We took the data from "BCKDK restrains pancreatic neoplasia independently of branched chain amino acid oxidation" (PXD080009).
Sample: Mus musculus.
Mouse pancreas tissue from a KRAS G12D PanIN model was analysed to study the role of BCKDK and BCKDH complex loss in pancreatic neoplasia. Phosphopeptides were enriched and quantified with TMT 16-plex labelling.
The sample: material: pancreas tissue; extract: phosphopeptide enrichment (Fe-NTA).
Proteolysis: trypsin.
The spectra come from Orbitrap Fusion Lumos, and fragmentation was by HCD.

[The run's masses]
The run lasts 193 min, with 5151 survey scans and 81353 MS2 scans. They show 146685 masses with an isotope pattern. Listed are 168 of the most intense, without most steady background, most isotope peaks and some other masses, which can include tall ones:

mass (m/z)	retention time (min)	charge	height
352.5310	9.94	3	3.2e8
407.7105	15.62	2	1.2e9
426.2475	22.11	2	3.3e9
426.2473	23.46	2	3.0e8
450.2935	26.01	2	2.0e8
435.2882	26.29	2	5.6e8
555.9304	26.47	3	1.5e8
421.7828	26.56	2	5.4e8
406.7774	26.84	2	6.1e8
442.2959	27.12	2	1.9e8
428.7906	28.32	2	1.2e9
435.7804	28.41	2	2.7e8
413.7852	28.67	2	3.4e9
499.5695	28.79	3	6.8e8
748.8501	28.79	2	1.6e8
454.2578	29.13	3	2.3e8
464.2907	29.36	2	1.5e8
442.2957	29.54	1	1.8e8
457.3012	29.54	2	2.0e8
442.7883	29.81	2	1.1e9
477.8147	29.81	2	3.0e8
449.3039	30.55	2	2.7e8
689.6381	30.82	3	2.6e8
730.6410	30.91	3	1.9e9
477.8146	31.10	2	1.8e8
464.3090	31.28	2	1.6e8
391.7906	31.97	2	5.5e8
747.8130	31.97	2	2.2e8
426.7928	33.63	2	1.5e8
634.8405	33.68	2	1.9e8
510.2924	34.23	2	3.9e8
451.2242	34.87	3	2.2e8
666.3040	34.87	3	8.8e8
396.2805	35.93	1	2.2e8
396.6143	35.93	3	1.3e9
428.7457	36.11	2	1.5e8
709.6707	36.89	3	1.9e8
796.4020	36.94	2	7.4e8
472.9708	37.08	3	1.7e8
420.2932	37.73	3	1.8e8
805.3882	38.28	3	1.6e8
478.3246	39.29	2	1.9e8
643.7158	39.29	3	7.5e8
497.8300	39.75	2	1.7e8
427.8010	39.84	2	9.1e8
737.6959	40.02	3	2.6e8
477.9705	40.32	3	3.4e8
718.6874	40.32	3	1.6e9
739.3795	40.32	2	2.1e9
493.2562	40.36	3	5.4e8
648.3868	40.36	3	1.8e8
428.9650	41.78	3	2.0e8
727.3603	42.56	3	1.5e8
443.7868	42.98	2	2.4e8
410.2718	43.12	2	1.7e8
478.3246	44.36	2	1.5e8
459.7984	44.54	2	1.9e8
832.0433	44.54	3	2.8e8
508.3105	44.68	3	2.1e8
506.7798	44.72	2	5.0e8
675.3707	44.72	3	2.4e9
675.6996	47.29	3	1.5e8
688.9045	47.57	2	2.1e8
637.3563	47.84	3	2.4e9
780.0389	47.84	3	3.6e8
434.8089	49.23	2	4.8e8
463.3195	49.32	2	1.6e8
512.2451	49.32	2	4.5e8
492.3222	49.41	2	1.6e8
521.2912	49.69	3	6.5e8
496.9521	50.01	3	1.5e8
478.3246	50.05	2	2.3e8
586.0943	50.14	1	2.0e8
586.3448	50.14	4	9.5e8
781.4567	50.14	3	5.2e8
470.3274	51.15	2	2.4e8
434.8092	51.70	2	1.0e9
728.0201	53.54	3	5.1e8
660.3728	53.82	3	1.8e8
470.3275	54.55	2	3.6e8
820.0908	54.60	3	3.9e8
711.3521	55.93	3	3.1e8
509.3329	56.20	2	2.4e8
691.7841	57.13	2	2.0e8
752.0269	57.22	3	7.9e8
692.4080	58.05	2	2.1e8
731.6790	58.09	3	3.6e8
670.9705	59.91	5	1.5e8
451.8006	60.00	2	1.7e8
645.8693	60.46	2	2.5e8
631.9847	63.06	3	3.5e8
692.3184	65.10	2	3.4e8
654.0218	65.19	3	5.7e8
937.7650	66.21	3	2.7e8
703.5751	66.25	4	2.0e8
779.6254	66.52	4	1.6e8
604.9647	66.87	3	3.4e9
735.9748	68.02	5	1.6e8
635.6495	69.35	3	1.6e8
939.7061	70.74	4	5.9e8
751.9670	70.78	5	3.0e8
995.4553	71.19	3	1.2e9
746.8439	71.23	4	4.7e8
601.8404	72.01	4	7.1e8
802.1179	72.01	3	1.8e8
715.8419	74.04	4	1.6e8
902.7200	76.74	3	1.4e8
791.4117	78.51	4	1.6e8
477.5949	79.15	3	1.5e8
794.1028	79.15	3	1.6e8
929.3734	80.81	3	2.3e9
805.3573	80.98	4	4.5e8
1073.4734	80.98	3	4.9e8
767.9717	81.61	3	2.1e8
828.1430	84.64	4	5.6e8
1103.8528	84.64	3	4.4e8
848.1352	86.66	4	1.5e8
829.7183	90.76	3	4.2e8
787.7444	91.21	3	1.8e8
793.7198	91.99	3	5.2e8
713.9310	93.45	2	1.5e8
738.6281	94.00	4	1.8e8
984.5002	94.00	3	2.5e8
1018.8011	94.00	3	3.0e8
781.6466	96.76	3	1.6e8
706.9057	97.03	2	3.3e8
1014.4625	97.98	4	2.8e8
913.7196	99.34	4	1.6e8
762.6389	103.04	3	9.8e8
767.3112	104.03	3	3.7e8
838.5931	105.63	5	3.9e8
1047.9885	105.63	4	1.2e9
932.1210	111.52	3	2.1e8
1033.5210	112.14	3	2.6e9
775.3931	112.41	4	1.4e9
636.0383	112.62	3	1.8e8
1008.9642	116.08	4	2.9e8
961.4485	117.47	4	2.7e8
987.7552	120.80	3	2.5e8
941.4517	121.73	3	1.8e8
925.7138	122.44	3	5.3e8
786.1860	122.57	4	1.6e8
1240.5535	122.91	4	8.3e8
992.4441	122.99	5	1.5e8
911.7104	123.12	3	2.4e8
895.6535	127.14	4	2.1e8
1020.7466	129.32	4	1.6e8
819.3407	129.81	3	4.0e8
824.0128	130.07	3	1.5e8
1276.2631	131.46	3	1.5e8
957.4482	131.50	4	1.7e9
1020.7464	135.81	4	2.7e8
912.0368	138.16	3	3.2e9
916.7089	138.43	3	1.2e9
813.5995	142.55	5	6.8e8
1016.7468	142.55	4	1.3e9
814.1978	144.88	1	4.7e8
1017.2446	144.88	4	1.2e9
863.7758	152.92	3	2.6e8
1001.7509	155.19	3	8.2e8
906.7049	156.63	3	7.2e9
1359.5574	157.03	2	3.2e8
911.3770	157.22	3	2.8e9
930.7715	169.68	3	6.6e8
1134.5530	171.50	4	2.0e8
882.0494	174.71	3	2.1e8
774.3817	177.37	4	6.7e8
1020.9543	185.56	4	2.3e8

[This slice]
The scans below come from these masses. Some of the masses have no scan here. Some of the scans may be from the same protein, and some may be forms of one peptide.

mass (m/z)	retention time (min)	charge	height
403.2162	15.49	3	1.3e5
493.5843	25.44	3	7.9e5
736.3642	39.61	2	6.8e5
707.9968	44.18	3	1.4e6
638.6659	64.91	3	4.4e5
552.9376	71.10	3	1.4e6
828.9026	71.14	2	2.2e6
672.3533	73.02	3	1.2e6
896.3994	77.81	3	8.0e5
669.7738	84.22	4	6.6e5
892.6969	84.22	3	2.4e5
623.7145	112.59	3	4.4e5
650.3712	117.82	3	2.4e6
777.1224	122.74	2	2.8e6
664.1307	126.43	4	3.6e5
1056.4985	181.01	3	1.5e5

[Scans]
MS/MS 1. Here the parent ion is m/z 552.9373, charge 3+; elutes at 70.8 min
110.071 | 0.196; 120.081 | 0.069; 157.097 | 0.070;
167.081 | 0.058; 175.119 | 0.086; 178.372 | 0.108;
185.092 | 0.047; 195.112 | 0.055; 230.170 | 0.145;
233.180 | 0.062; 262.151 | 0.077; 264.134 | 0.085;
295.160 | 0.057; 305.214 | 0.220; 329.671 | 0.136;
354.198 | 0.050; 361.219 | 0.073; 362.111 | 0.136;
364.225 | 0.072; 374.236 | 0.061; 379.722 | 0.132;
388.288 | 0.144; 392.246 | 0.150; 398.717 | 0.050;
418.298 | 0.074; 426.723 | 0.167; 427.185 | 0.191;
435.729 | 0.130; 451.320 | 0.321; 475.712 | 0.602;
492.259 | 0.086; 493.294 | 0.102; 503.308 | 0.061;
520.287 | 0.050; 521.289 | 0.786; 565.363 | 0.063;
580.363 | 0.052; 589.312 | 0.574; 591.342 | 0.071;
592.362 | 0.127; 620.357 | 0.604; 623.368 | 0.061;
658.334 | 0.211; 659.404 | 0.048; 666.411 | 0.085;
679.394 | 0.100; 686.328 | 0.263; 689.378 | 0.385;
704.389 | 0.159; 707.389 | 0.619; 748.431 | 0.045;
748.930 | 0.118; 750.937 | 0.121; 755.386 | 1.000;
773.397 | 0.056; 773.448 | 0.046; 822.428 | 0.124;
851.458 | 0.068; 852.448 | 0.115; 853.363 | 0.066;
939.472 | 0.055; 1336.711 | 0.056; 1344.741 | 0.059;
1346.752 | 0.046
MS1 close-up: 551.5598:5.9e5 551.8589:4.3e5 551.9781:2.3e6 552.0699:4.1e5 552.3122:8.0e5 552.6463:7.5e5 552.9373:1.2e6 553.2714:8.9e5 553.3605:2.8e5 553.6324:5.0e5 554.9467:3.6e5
Identified fragments:
ion	m/z
y1	175.12
y2	262.15
y3	361.22
y4	492.26
y5	589.31
y5^2+	295.16
y7	853.36
y7^2+	427.19
y8^2+	475.71
b1	392.25
b2	521.29
b3	620.36
b4	707.39
y6-H3PO4	658.33
y6-H3PO4^2+	329.67
y7-H3PO4	755.39
y8-H3PO4^2+	426.72
y9-H3PO4	939.47
b4-H2O	689.38
a2	493.29
a3	592.36
a4	679.39
int(SP-CO)	157.10
int(SP-H2O)	167.08
int(SP)	185.09
int(PP)	195.11
int(PPS[+79.9663])	362.11
cleaved tag	305.21
Sequence: [+304.2071]-SEVSPPS[+79.9663]PMVSR, near certain
From: Gag-Pol polyprotein (gag-pro-pol, G4V4Z1)

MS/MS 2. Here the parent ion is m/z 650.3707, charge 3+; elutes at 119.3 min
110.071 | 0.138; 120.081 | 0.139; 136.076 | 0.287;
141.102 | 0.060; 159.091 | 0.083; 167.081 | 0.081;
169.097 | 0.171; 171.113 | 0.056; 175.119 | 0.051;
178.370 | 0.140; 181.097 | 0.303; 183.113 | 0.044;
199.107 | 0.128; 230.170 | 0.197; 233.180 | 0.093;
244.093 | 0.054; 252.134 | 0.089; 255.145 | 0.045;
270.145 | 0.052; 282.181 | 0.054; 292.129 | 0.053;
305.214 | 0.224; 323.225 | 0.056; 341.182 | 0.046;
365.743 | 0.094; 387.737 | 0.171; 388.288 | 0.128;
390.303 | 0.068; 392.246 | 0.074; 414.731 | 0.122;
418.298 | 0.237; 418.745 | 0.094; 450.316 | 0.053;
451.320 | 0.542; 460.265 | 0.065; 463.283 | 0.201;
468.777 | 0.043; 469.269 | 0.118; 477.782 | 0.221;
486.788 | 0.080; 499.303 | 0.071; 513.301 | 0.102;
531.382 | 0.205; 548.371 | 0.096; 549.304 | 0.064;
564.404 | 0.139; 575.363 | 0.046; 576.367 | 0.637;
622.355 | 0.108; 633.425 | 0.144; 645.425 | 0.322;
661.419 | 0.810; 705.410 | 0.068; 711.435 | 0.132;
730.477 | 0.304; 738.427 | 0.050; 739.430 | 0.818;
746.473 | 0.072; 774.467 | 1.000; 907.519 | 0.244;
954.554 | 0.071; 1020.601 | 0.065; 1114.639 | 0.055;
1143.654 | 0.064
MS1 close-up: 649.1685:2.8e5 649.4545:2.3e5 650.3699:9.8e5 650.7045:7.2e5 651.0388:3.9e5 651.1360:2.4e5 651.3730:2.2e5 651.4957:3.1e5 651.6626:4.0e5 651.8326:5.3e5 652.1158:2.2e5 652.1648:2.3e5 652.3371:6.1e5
Identified fragments:
ion	m/z
y1	451.32
y2	564.40
y4^2+	414.73
b1	392.25
b2	463.28
b3	576.37
b4	739.43
b6	907.52
b7	1020.60
y3-H3PO4	633.43
y4-H3PO4	730.48
y4-H3PO4^2+	365.74
a3	548.37
a4	711.44
int(PAL)	282.18
imm Y	136.08
cleaved tag	305.21
Sequence: [+304.2071]-SALYPALTPS[+79.9663]IK[+304.2071], near certain
From: Gag-Pol polyprotein (gag-pro-pol, G4V4Z1)

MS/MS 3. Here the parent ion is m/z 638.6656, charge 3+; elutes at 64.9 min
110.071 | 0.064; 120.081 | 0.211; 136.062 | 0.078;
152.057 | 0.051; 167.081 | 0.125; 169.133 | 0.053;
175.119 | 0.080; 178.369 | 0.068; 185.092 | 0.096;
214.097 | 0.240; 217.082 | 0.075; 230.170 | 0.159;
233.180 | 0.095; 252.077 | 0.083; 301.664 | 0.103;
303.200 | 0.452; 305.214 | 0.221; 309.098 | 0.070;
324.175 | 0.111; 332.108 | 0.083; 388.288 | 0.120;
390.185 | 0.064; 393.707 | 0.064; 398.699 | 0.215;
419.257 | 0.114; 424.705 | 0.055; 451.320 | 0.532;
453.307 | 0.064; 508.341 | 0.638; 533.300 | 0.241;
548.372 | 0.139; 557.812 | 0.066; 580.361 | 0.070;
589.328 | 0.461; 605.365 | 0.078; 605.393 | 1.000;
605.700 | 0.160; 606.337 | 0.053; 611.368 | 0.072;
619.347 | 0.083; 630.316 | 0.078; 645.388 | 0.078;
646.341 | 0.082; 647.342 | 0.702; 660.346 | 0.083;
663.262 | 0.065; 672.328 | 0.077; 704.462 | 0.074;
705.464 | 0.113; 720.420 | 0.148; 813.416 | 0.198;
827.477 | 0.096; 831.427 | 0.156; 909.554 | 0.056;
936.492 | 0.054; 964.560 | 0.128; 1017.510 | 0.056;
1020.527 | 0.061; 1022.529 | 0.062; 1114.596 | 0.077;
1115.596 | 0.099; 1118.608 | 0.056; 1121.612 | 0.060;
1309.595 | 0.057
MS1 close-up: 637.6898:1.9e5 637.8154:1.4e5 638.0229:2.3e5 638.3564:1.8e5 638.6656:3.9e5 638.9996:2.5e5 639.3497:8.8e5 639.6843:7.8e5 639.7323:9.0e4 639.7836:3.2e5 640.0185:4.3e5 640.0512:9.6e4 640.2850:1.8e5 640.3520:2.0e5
Identified fragments:
ion	m/z
y1	451.32
y2	508.34
y3	605.39
y3^2+	303.20
y4	720.42
y6	936.49
b1	419.26
b2	533.30
b3	647.34
b5	831.43
b9	1309.60
b3-NH3	630.32
b5-H2O	813.42
a3	619.35
int(PS-H2O)	167.08
int(PS)	185.09
int(SE)	217.08
int(SED)	332.11
int(PSFSED)	663.26
imm F	120.08
cleaved tag	305.21
Sequence: [+304.2071]-NNNPSFSEDPGK[+304.2071], near certain
From: Gag-Pol polyprotein (gag-pro-pol, G4V4Z1)

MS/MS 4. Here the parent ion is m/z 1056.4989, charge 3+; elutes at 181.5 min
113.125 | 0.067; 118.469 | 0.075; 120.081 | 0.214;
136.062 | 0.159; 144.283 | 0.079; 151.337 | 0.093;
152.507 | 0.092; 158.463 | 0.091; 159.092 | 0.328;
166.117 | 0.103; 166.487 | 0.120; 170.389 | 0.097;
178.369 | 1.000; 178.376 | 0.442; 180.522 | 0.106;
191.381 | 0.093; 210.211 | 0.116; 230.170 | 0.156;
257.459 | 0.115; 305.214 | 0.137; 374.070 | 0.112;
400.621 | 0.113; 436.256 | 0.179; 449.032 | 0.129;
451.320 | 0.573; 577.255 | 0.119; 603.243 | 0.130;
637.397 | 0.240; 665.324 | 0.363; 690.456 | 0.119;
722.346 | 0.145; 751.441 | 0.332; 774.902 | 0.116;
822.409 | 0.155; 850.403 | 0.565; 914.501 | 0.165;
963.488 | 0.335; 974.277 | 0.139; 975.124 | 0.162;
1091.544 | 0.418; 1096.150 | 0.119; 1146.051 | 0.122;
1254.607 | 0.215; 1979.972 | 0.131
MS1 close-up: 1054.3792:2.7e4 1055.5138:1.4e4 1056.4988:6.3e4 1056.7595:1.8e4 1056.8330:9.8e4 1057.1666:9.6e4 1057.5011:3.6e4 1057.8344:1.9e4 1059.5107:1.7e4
Identified fragments:
ion	m/z
y1	451.32
y2	637.40
y3	751.44
y4	914.50
b1	436.26
b4	665.32
b5	722.35
b6	850.40
b7	963.49
b8	1091.54
b9	1254.61
a6	822.41
imm F	120.08
imm W	159.09
cleaved tag	305.21
Sequence: [+304.2071]-MGGDGQLQYWPFS[+79.9663]SSDLYNWK[+304.2071], long shot / [+304.2071]-MGGDGQLQYWPFSSS[+79.9663]DLYNWK[+304.2071], long shot / [+304.2071]-MGGDGQLQYWPFSS[+79.9663]SDLYNWK[+304.2071], long shot
The fragments leave the site open.
From: Gag-Pol polyprotein (gag-pro-pol, G4V4Z1)

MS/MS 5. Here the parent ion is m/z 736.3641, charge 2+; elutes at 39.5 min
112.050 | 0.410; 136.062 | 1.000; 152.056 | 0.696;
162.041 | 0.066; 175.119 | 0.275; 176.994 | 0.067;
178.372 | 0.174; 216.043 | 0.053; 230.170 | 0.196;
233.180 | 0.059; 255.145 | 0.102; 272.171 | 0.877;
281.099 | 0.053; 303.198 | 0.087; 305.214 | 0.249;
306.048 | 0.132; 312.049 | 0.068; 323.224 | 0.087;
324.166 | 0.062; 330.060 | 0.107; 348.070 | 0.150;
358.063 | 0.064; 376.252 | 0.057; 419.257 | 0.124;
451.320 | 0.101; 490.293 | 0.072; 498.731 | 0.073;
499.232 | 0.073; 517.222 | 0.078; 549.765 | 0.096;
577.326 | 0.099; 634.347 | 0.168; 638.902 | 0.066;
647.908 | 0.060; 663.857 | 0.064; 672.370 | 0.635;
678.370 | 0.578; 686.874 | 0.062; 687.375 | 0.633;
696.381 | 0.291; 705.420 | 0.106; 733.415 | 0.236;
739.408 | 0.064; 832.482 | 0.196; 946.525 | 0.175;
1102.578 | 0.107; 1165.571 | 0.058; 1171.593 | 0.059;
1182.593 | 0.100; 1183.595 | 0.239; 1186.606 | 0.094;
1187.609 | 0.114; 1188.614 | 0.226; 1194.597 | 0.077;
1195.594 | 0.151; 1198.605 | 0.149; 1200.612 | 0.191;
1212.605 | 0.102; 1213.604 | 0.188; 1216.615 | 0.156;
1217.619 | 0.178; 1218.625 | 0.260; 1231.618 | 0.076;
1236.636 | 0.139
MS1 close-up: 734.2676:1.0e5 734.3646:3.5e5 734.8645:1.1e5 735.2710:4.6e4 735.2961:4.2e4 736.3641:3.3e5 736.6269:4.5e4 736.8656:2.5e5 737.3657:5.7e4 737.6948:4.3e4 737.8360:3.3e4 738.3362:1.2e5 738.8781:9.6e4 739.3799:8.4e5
Identified fragments:
ion	m/z
y1	175.12
y2	272.17
b1	419.26
b2	490.29
b3	577.33
b4	634.35
b5	733.42
b6	832.48
b7	946.53
y2-NH3	255.15
b9-H3PO4	1102.58
a5	705.42
precursor-H3PO4^2+	687.38
cleaved tag	305.21
Sequence: [+304.2071]-NASGVVNSS[+79.9663]PR, very likely
From: Macoilin (Maco1, Q7TQE6)

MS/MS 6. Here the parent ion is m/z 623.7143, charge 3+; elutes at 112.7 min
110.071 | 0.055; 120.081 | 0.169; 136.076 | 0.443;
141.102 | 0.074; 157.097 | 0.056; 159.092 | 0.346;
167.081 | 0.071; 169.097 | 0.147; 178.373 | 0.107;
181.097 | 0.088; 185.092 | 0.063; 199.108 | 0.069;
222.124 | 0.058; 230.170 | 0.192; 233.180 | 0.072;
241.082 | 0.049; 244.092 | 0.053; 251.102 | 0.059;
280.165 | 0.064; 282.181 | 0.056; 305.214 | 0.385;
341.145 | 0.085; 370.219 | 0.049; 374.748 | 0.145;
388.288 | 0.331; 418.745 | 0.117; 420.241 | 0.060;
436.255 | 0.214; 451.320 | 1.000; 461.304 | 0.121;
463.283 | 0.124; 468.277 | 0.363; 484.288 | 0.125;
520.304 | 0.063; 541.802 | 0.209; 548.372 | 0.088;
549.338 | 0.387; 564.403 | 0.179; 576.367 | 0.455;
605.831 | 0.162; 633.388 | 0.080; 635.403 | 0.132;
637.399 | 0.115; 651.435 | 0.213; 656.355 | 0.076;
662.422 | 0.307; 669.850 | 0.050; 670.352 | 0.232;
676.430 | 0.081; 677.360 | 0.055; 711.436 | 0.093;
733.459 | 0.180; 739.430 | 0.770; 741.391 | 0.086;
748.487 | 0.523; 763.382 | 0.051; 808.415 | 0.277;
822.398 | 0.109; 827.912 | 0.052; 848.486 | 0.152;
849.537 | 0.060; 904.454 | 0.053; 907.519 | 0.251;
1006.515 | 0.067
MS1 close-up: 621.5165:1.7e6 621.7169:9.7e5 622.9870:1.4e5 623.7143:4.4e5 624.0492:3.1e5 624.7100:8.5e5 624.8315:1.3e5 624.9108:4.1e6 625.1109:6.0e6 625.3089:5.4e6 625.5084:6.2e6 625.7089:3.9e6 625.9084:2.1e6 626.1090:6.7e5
Compared with scan 2, this peptide measures about 79.97 Da lighter. Shared peaks include that scan's b2, b3, b4, b6, y1 and y2. Moved by the same mass, divided by the ion's charge: that scan's y4^2+ to 374.75.
Identified fragments:
ion	m/z
y1	451.32
y2	564.40
y3	651.44
y4	748.49
y4^2+	374.75
y5	849.54
b2	463.28
b3	576.37
b4	739.43
b6	907.52
a3	548.37
a4	711.44
int(PAL)	282.18
imm Y	136.08
cleaved tag	305.21
Sequence: [+304.2071]-SALYPALTPSIK[+304.2071], near certain
From: Gag-Pol polyprotein (gag-pro-pol, G4V4Z1)

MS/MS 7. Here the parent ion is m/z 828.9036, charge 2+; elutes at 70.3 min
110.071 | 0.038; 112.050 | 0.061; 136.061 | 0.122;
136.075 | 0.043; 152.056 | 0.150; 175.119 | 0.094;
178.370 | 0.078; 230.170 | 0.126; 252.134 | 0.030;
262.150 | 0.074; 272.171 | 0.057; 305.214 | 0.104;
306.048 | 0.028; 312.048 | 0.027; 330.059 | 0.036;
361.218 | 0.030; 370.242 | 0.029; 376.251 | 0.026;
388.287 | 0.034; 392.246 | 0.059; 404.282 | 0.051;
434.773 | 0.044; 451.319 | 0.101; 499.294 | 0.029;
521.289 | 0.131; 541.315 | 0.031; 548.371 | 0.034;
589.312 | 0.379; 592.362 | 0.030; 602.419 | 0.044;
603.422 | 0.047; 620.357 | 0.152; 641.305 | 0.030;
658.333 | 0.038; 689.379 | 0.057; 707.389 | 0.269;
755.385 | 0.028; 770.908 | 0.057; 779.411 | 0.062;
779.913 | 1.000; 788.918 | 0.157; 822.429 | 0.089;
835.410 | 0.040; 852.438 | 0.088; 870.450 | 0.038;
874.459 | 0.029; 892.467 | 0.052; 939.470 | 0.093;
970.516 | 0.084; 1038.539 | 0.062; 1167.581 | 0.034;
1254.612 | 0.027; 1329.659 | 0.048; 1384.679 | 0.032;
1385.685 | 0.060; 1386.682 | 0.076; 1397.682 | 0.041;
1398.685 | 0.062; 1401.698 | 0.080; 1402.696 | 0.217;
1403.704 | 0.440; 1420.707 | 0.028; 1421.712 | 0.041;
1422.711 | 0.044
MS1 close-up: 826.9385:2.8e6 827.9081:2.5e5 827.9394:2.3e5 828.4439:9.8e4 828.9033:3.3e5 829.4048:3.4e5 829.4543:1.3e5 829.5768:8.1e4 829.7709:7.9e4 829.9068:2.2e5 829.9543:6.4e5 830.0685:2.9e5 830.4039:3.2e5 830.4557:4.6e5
Same neutral mass as scan 1, at another charge and at about the same time. The peaks in common include scan 1's b1, b2, b3, b4, y1, y2, y3 and y5.
Identified fragments:
ion	m/z
y1	175.12
y2	262.15
y3	361.22
y5	589.31
b1	392.25
b2	521.29
b3	620.36
b4	707.39
y6-H3PO4	658.33
y7-H3PO4	755.39
y8-H3PO4	852.44
y9-H3PO4	939.47
y10-H3PO4	1038.54
y11-H3PO4	1167.58
b4-H2O	689.38
b7-H3PO4	970.52
a3	592.36
precursor-H3PO4^2+	779.91
cleaved tag	305.21
Sequence: [+304.2071]-SEVSPPS[+79.9663]PMVSR, near certain
From: Gag-Pol polyprotein (gag-pro-pol, G4V4Z1)

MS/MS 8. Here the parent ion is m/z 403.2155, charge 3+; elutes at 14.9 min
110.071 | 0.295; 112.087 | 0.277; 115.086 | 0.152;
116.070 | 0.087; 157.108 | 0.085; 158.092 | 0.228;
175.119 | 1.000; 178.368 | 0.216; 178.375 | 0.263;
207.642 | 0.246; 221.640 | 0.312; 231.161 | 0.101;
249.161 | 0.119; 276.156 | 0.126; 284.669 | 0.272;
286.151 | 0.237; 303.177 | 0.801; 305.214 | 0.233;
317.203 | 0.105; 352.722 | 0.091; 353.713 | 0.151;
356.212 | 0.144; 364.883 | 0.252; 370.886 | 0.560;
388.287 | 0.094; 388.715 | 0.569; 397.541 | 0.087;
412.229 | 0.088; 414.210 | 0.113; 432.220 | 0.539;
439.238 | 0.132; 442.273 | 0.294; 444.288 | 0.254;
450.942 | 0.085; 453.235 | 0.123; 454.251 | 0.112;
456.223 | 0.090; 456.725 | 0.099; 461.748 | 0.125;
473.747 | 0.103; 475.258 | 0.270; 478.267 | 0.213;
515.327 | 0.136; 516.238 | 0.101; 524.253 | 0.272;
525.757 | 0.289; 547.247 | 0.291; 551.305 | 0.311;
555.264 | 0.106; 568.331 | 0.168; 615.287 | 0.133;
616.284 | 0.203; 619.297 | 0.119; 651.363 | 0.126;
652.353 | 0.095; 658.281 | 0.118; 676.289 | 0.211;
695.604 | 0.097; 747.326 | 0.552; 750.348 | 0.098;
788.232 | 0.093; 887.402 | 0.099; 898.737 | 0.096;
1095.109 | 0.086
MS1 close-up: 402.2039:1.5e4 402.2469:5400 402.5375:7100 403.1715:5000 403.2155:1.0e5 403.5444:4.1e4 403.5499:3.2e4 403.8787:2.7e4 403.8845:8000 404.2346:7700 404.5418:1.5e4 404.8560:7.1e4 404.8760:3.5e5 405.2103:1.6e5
Identified fragments:
ion	m/z
y1	175.12
y2	303.18
y3	432.22
y4	547.25
y5	676.29
y6	747.33
b1^2+	231.16
b4^2+	388.72
b5^2+	453.24
y1-H2O	157.11
y1-NH3	158.09
y2-NH3	286.15
y3-H2O	414.21
y5-H2O	658.28
b2-NH3	515.33
precursor-NH3^3+	397.54
imm R-NH3	112.09
cleaved tag	305.21
Sequence: [+304.2071]-RAEDEQR, near certain
From: Gag-Pol polyprotein (gag-pro-pol, G4V4Z1)

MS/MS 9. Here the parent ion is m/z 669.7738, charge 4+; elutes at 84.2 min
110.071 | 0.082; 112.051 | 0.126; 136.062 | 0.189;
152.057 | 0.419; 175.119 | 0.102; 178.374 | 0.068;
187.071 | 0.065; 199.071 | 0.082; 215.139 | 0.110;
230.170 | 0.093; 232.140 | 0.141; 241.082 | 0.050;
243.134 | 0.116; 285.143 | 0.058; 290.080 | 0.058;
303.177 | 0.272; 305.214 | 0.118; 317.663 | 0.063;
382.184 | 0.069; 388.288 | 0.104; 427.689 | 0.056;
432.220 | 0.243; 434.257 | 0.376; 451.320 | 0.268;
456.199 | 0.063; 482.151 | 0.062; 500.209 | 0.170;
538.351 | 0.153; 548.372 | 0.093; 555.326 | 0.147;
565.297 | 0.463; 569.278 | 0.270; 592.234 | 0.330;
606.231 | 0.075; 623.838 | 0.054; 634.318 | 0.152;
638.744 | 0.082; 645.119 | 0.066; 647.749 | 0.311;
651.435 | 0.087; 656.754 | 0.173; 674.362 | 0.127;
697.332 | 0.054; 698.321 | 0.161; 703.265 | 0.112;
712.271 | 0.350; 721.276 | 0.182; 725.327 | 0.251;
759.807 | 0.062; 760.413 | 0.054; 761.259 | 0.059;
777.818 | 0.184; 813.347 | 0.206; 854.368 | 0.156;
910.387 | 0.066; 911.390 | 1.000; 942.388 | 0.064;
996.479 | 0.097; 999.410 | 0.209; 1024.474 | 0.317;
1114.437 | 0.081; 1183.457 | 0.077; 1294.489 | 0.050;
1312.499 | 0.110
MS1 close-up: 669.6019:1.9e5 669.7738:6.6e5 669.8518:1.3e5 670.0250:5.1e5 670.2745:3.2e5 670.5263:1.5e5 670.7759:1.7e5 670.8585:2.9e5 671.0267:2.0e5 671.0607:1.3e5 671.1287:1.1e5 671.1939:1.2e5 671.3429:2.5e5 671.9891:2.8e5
Identified fragments:
ion	m/z
y1	175.12
y2	232.14
y3	303.18
y4	432.22
y5	569.28
y5^2+	285.14
y6	698.32
y7	813.35
y8	942.39
y9	999.41
y9^2+	500.21
y10	1114.44
b1	434.26
b2	565.30
b3	725.33
b4	854.37
b5	911.39
b6	1024.47
y11-H3PO4	1183.46
y11-H3PO4^2+	592.23
y12-H3PO4	1312.50
y12-H3PO4^2+	656.75
y13-H3PO4^2+	721.28
y13-H2O^2+	761.26
y14-H3PO4^2+	777.82
a3	697.33
a6	996.48
int(EG)	187.07
int(LE-CO)	215.14
int(LE)	243.13
int(C[+57.0215]E)	290.08
imm H	110.07
cleaved tag	305.21
Sequence: [+304.2071]-EMC[+57.0215]EGLLEES[+79.9663]DGEDEHEAGR, near certain
From: Ribosome biogenesis protein NOP53 (Nop53, Q8BK35)

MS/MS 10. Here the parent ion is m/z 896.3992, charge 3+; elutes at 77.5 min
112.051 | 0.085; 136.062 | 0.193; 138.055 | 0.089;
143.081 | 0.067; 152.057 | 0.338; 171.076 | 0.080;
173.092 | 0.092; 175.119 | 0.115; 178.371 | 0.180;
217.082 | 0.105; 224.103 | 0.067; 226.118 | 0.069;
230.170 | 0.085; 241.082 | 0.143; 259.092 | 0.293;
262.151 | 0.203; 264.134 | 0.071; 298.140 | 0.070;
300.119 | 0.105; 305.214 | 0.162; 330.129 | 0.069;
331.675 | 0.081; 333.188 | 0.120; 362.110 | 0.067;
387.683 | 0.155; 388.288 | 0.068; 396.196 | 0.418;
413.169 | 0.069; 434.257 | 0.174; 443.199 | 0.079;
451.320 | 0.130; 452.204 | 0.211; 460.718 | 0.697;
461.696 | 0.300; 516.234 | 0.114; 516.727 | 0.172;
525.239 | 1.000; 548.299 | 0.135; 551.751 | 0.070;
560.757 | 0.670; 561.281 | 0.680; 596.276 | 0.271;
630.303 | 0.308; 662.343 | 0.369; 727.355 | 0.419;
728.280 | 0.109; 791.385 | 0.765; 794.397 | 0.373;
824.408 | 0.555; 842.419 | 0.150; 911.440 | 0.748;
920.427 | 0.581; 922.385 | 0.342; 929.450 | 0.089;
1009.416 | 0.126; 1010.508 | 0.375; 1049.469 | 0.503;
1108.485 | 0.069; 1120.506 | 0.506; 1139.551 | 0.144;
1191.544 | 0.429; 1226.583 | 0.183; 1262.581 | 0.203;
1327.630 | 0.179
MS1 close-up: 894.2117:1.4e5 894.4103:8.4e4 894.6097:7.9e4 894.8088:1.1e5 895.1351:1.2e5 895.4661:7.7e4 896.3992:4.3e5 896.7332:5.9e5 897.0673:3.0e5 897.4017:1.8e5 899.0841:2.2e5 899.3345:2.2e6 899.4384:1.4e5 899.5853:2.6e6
Identified fragments:
ion	m/z
y1	175.12
y2	262.15
y3	333.19
y5	561.28
y6	728.28
y7^2+	413.17
y8	922.39
y8^2+	461.70
y9	1009.42
y10	1108.49
b1	434.26
b2	548.30
b3	662.34
b4	791.39
b5	920.43
b6	1049.47
b7	1120.51
b8	1191.54
b9	1262.58
y4-NH3^2+	224.10
y6-H3PO4	630.30
y7-H3PO4	727.36
y8-H3PO4	824.41
y9-H3PO4	911.44
y10-H3PO4	1010.51
y11-H3PO4	1139.55
y12-H3PO4	1226.58
y13-H3PO4	1327.63
int(AA)	143.08
int(AT)	173.09
int(SE)	217.08
int(EE-H2O)	241.08
int(EE)	259.09
int(EEA)	330.13
int(PPS[+79.9663])	362.11
cleaved tag	305.21
Sequence: [+304.2071]-ENNEEEAAATSEVSPPS[+79.9663]PMASR, near certain
From: a variant or close relative of Gag-Pol polyprotein (gag-pro-pol, G4V4Z1)

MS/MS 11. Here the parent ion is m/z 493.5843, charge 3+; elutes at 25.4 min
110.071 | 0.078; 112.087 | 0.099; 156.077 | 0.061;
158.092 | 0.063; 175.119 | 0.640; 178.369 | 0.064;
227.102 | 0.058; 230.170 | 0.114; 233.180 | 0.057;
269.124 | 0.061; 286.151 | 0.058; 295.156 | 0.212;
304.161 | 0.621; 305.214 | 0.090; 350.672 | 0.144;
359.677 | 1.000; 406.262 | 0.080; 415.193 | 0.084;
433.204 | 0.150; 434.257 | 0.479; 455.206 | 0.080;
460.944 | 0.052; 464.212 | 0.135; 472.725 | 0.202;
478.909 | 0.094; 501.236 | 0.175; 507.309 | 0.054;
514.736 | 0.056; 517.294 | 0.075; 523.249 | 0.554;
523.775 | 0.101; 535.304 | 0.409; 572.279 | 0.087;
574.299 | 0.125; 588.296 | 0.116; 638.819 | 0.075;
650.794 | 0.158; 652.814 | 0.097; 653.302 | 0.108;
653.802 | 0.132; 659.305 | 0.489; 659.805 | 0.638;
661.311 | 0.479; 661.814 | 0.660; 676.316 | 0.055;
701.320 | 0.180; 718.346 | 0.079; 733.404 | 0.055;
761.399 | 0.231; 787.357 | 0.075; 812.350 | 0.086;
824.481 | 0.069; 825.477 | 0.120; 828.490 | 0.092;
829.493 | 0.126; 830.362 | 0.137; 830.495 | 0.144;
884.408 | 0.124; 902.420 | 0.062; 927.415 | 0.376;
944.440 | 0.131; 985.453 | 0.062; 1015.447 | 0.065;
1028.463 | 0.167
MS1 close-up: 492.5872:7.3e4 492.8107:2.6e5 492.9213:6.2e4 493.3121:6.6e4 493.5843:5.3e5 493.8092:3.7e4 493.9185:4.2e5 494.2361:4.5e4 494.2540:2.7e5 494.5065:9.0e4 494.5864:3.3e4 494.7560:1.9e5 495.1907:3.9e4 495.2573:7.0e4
Identified fragments:
ion	m/z
y1	175.12
y2	304.16
y3	433.20
y4^2+	295.16
y5	718.35
y5^2+	359.68
y7	944.44
y7^2+	472.73
y8^2+	523.25
b1	434.26
b2	535.30
b4	761.40
b6^2+	523.78
b7^2+	588.30
b8^2+	652.81
y1-NH3	158.09
y2-H2O	286.15
y3-H2O	415.19
y4-NH3	572.28
y5-NH3	701.32
y5-H2O^2+	350.67
y6-NH3	830.36
y7-NH3	927.42
y7-NH3^2+	464.21
y8-NH3	1028.46
y8-NH3^2+	514.74
b2-H2O	517.29
a1	406.26
a2	507.31
a4	733.40
int(PE)	227.10
imm R-NH3	112.09
cleaved tag	305.21
Sequence: [+304.2071]-ETPEEREER, near certain
From: Gag-Pol polyprotein (gag-pro-pol, G4V4Z1)

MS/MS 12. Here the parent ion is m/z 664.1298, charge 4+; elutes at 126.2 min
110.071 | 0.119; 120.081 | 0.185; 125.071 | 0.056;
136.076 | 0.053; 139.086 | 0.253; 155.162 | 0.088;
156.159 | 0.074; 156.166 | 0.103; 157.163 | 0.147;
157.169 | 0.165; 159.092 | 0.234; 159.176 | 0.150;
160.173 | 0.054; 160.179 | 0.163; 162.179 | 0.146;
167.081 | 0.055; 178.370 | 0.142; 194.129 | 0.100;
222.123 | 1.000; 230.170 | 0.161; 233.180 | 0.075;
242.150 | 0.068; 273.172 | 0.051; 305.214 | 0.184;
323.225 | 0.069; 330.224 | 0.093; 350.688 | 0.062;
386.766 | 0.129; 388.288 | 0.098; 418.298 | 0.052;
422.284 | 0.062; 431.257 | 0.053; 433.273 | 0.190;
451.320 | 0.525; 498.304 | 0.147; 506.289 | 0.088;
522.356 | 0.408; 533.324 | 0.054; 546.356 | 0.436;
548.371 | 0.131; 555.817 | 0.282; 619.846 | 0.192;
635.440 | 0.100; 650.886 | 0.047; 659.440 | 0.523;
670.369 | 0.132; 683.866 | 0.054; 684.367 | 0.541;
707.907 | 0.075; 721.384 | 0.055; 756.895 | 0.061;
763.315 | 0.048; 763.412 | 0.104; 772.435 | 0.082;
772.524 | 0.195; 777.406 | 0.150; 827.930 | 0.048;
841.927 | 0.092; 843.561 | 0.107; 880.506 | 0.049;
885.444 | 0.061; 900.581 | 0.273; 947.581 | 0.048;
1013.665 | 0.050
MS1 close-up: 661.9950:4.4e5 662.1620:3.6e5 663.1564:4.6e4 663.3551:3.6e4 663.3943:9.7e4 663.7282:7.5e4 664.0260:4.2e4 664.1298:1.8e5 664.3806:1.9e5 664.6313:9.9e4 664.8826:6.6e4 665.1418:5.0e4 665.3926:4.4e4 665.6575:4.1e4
Identified fragments:
ion	m/z
y1	451.32
y2	522.36
y3	635.44
y6	947.58
y11^2+	756.90
b1	433.27
b2	546.36
b3	659.44
b4	772.52
b5	843.56
b6	900.58
b7	1013.67
y10-H3PO4^2+	650.89
y11-H3PO4^2+	707.91
int(LAG)	242.15
cleaved tag	305.21
Sequence: [+304.2071]-QLLLAGLQNAGRS[+79.9663]PTNLAK[+304.2071], very likely
From: Gag-Pol polyprotein (gag-pro-pol, G4V4Z1)

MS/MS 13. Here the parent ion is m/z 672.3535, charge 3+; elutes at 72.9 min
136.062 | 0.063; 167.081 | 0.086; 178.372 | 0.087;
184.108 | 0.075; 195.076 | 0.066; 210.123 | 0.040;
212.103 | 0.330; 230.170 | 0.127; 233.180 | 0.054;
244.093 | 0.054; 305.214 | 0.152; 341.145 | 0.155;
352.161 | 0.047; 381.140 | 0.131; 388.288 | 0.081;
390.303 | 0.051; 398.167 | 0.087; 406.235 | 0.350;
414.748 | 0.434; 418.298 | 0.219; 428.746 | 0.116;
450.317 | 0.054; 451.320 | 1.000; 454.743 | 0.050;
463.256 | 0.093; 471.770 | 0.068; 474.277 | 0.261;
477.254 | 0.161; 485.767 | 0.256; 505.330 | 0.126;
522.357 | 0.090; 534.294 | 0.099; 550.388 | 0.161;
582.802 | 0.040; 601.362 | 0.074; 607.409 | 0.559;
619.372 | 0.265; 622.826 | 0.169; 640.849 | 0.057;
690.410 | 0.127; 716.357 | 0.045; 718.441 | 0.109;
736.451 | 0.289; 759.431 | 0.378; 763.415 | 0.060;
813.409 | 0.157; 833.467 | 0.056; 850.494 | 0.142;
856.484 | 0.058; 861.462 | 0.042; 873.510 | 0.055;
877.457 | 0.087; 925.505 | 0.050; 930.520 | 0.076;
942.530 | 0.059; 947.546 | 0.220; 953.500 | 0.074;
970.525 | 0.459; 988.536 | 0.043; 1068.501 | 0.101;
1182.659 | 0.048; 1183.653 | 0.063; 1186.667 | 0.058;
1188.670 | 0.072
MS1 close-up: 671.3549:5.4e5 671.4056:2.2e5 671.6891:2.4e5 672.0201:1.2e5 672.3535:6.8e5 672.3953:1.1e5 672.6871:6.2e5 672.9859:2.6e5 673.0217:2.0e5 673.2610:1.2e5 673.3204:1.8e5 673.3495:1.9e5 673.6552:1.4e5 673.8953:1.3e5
Identified fragments:
ion	m/z
y1	451.32
y2	550.39
y3	607.41
y4	736.45
y5	850.49
y6	947.55
y6^2+	474.28
b1	418.30
b2	505.33
b3	619.37
b4	690.41
b7	1068.50
y4-H2O	718.44
y5-NH3	833.47
y6-NH3	930.52
b3-H2O	601.36
b5-H3PO4	759.43
b6-H3PO4	856.48
b7-H3PO4	970.53
a1	390.30
int(PN-CO)	184.11
int(PN)	212.10
int(NE)	244.09
int(PNE)	341.15
int(PNEG)	398.17
cleaved tag	305.21
Sequence: [+304.2071]-LSNAS[+79.9663]PNPNEGVK[+304.2071], near certain
From: RNA polymerase II elongation factor ELL2 (Ell2, Q3UKU1)
Another precursor seems to contribute: [+304.2071]-VTEENPTQPPSREDL/3 at m/z 672.68, with y6 716.36, b4 763.42, y7 813.41, b5 877.46

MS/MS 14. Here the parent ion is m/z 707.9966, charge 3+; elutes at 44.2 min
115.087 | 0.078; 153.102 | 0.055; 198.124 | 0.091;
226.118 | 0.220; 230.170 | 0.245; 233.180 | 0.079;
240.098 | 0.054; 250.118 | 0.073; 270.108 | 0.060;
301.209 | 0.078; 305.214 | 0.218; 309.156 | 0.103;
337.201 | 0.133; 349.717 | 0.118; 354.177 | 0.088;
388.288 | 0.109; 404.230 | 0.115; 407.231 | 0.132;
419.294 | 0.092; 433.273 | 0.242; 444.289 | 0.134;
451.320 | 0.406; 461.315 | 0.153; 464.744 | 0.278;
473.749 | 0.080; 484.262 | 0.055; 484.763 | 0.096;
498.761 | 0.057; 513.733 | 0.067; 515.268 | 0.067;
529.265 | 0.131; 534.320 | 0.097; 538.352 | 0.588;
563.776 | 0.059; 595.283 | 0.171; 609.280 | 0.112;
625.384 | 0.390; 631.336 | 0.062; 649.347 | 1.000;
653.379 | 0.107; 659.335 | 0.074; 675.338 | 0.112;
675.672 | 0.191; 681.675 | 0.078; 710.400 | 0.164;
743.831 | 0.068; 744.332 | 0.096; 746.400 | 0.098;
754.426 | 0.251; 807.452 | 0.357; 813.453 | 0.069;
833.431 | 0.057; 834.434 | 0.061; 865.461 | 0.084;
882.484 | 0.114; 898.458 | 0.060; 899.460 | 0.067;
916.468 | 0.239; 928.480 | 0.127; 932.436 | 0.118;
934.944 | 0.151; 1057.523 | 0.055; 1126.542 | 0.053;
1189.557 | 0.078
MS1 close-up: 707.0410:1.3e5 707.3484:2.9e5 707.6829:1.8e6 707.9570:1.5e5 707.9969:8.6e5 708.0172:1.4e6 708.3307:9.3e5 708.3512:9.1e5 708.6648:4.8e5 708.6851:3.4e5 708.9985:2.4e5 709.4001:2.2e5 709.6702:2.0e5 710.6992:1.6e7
Identified fragments:
ion	m/z
y1	451.32
y2	538.35
y3	653.38
y4	710.40
y5	807.45
y5^2+	404.23
b1	461.32
b6^2+	513.73
b4-H3PO4^2+	349.72
b5-H3PO4	813.45
b5-H3PO4^2+	407.23
b6-H3PO4	928.48
b6-H3PO4^2+	464.74
b7-H3PO4	1057.52
b7-H3PO4^2+	529.27
b8-H3PO4^2+	609.28
b11-H3PO4^2+	743.83
precursor-H3PO4^3+	675.34
int(PGD)	270.11
cleaved tag	305.21
precursor-H3PO4^3+ isotope	675.67
b11-H3PO4^2+ isotope	744.33
Sequence: [+304.2071]-RPAS[+79.9663]DDEC[+57.0215]PGDSK[+304.2071], near certain
From: E3 ubiquitin-protein ligase UHRF2 (Uhrf2, Q7TMI3)

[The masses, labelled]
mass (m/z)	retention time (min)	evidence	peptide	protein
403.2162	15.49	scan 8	[+304.2071]-RAEDEQR	gag-pro-pol
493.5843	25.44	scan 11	[+304.2071]-ETPEEREER	gag-pro-pol
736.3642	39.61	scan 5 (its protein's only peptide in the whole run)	[+304.2071]-NASGVVNSS[+79.9663]PR	Maco1 (rests on one peptide)
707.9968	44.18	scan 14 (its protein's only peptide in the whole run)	[+304.2071]-RPAS[+79.9663]DDEC[+57.0215]PGDSK[+304.2071]	Uhrf2 (rests on one peptide)
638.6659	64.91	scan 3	[+304.2071]-NNNPSFSEDPGK[+304.2071]	gag-pro-pol
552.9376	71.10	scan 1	[+304.2071]-SEVSPPS[+79.9663]PMVSR	gag-pro-pol
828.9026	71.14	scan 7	[+304.2071]-SEVSPPS[+79.9663]PMVSR	gag-pro-pol
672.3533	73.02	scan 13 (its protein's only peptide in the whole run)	[+304.2071]-LSNAS[+79.9663]PNPNEGVK[+304.2071]	Ell2 (rests on one peptide)
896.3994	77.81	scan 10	[+304.2071]-ENNEEEAAATSEVSPPS[+79.9663]PMASR	a variant or close relative of gag-pro-pol
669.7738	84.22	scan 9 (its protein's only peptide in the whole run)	[+304.2071]-EMC[+57.0215]EGLLEES[+79.9663]DGEDEHEAGR	Nop53 (rests on one peptide)
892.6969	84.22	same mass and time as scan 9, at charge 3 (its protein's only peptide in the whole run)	[+304.2071]-EMC[+57.0215]EGLLEES[+79.9663]DGEDEHEAGR	Nop53 (rests on one peptide)
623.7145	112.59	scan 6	[+304.2071]-SALYPALTPSIK[+304.2071]	gag-pro-pol
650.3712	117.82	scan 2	[+304.2071]-SALYPALTPS[+79.9663]IK[+304.2071]	gag-pro-pol
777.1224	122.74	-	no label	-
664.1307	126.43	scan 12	[+304.2071]-QLLLAGLQNAGRS[+79.9663]PTNLAK[+304.2071]	gag-pro-pol
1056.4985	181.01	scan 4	[+304.2071]-MGGDGQLQYWPFS[+79.9663]SSDLYNWK[+304.2071] (site uncertain)	gag-pro-pol

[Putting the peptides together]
- Scans 1, 2, 3, 4, 6, 7, 8, 10, 11 and 12: 8 peptides of Gag-Pol polyprotein (gag-pro-pol, G4V4Z1) or of its close relatives.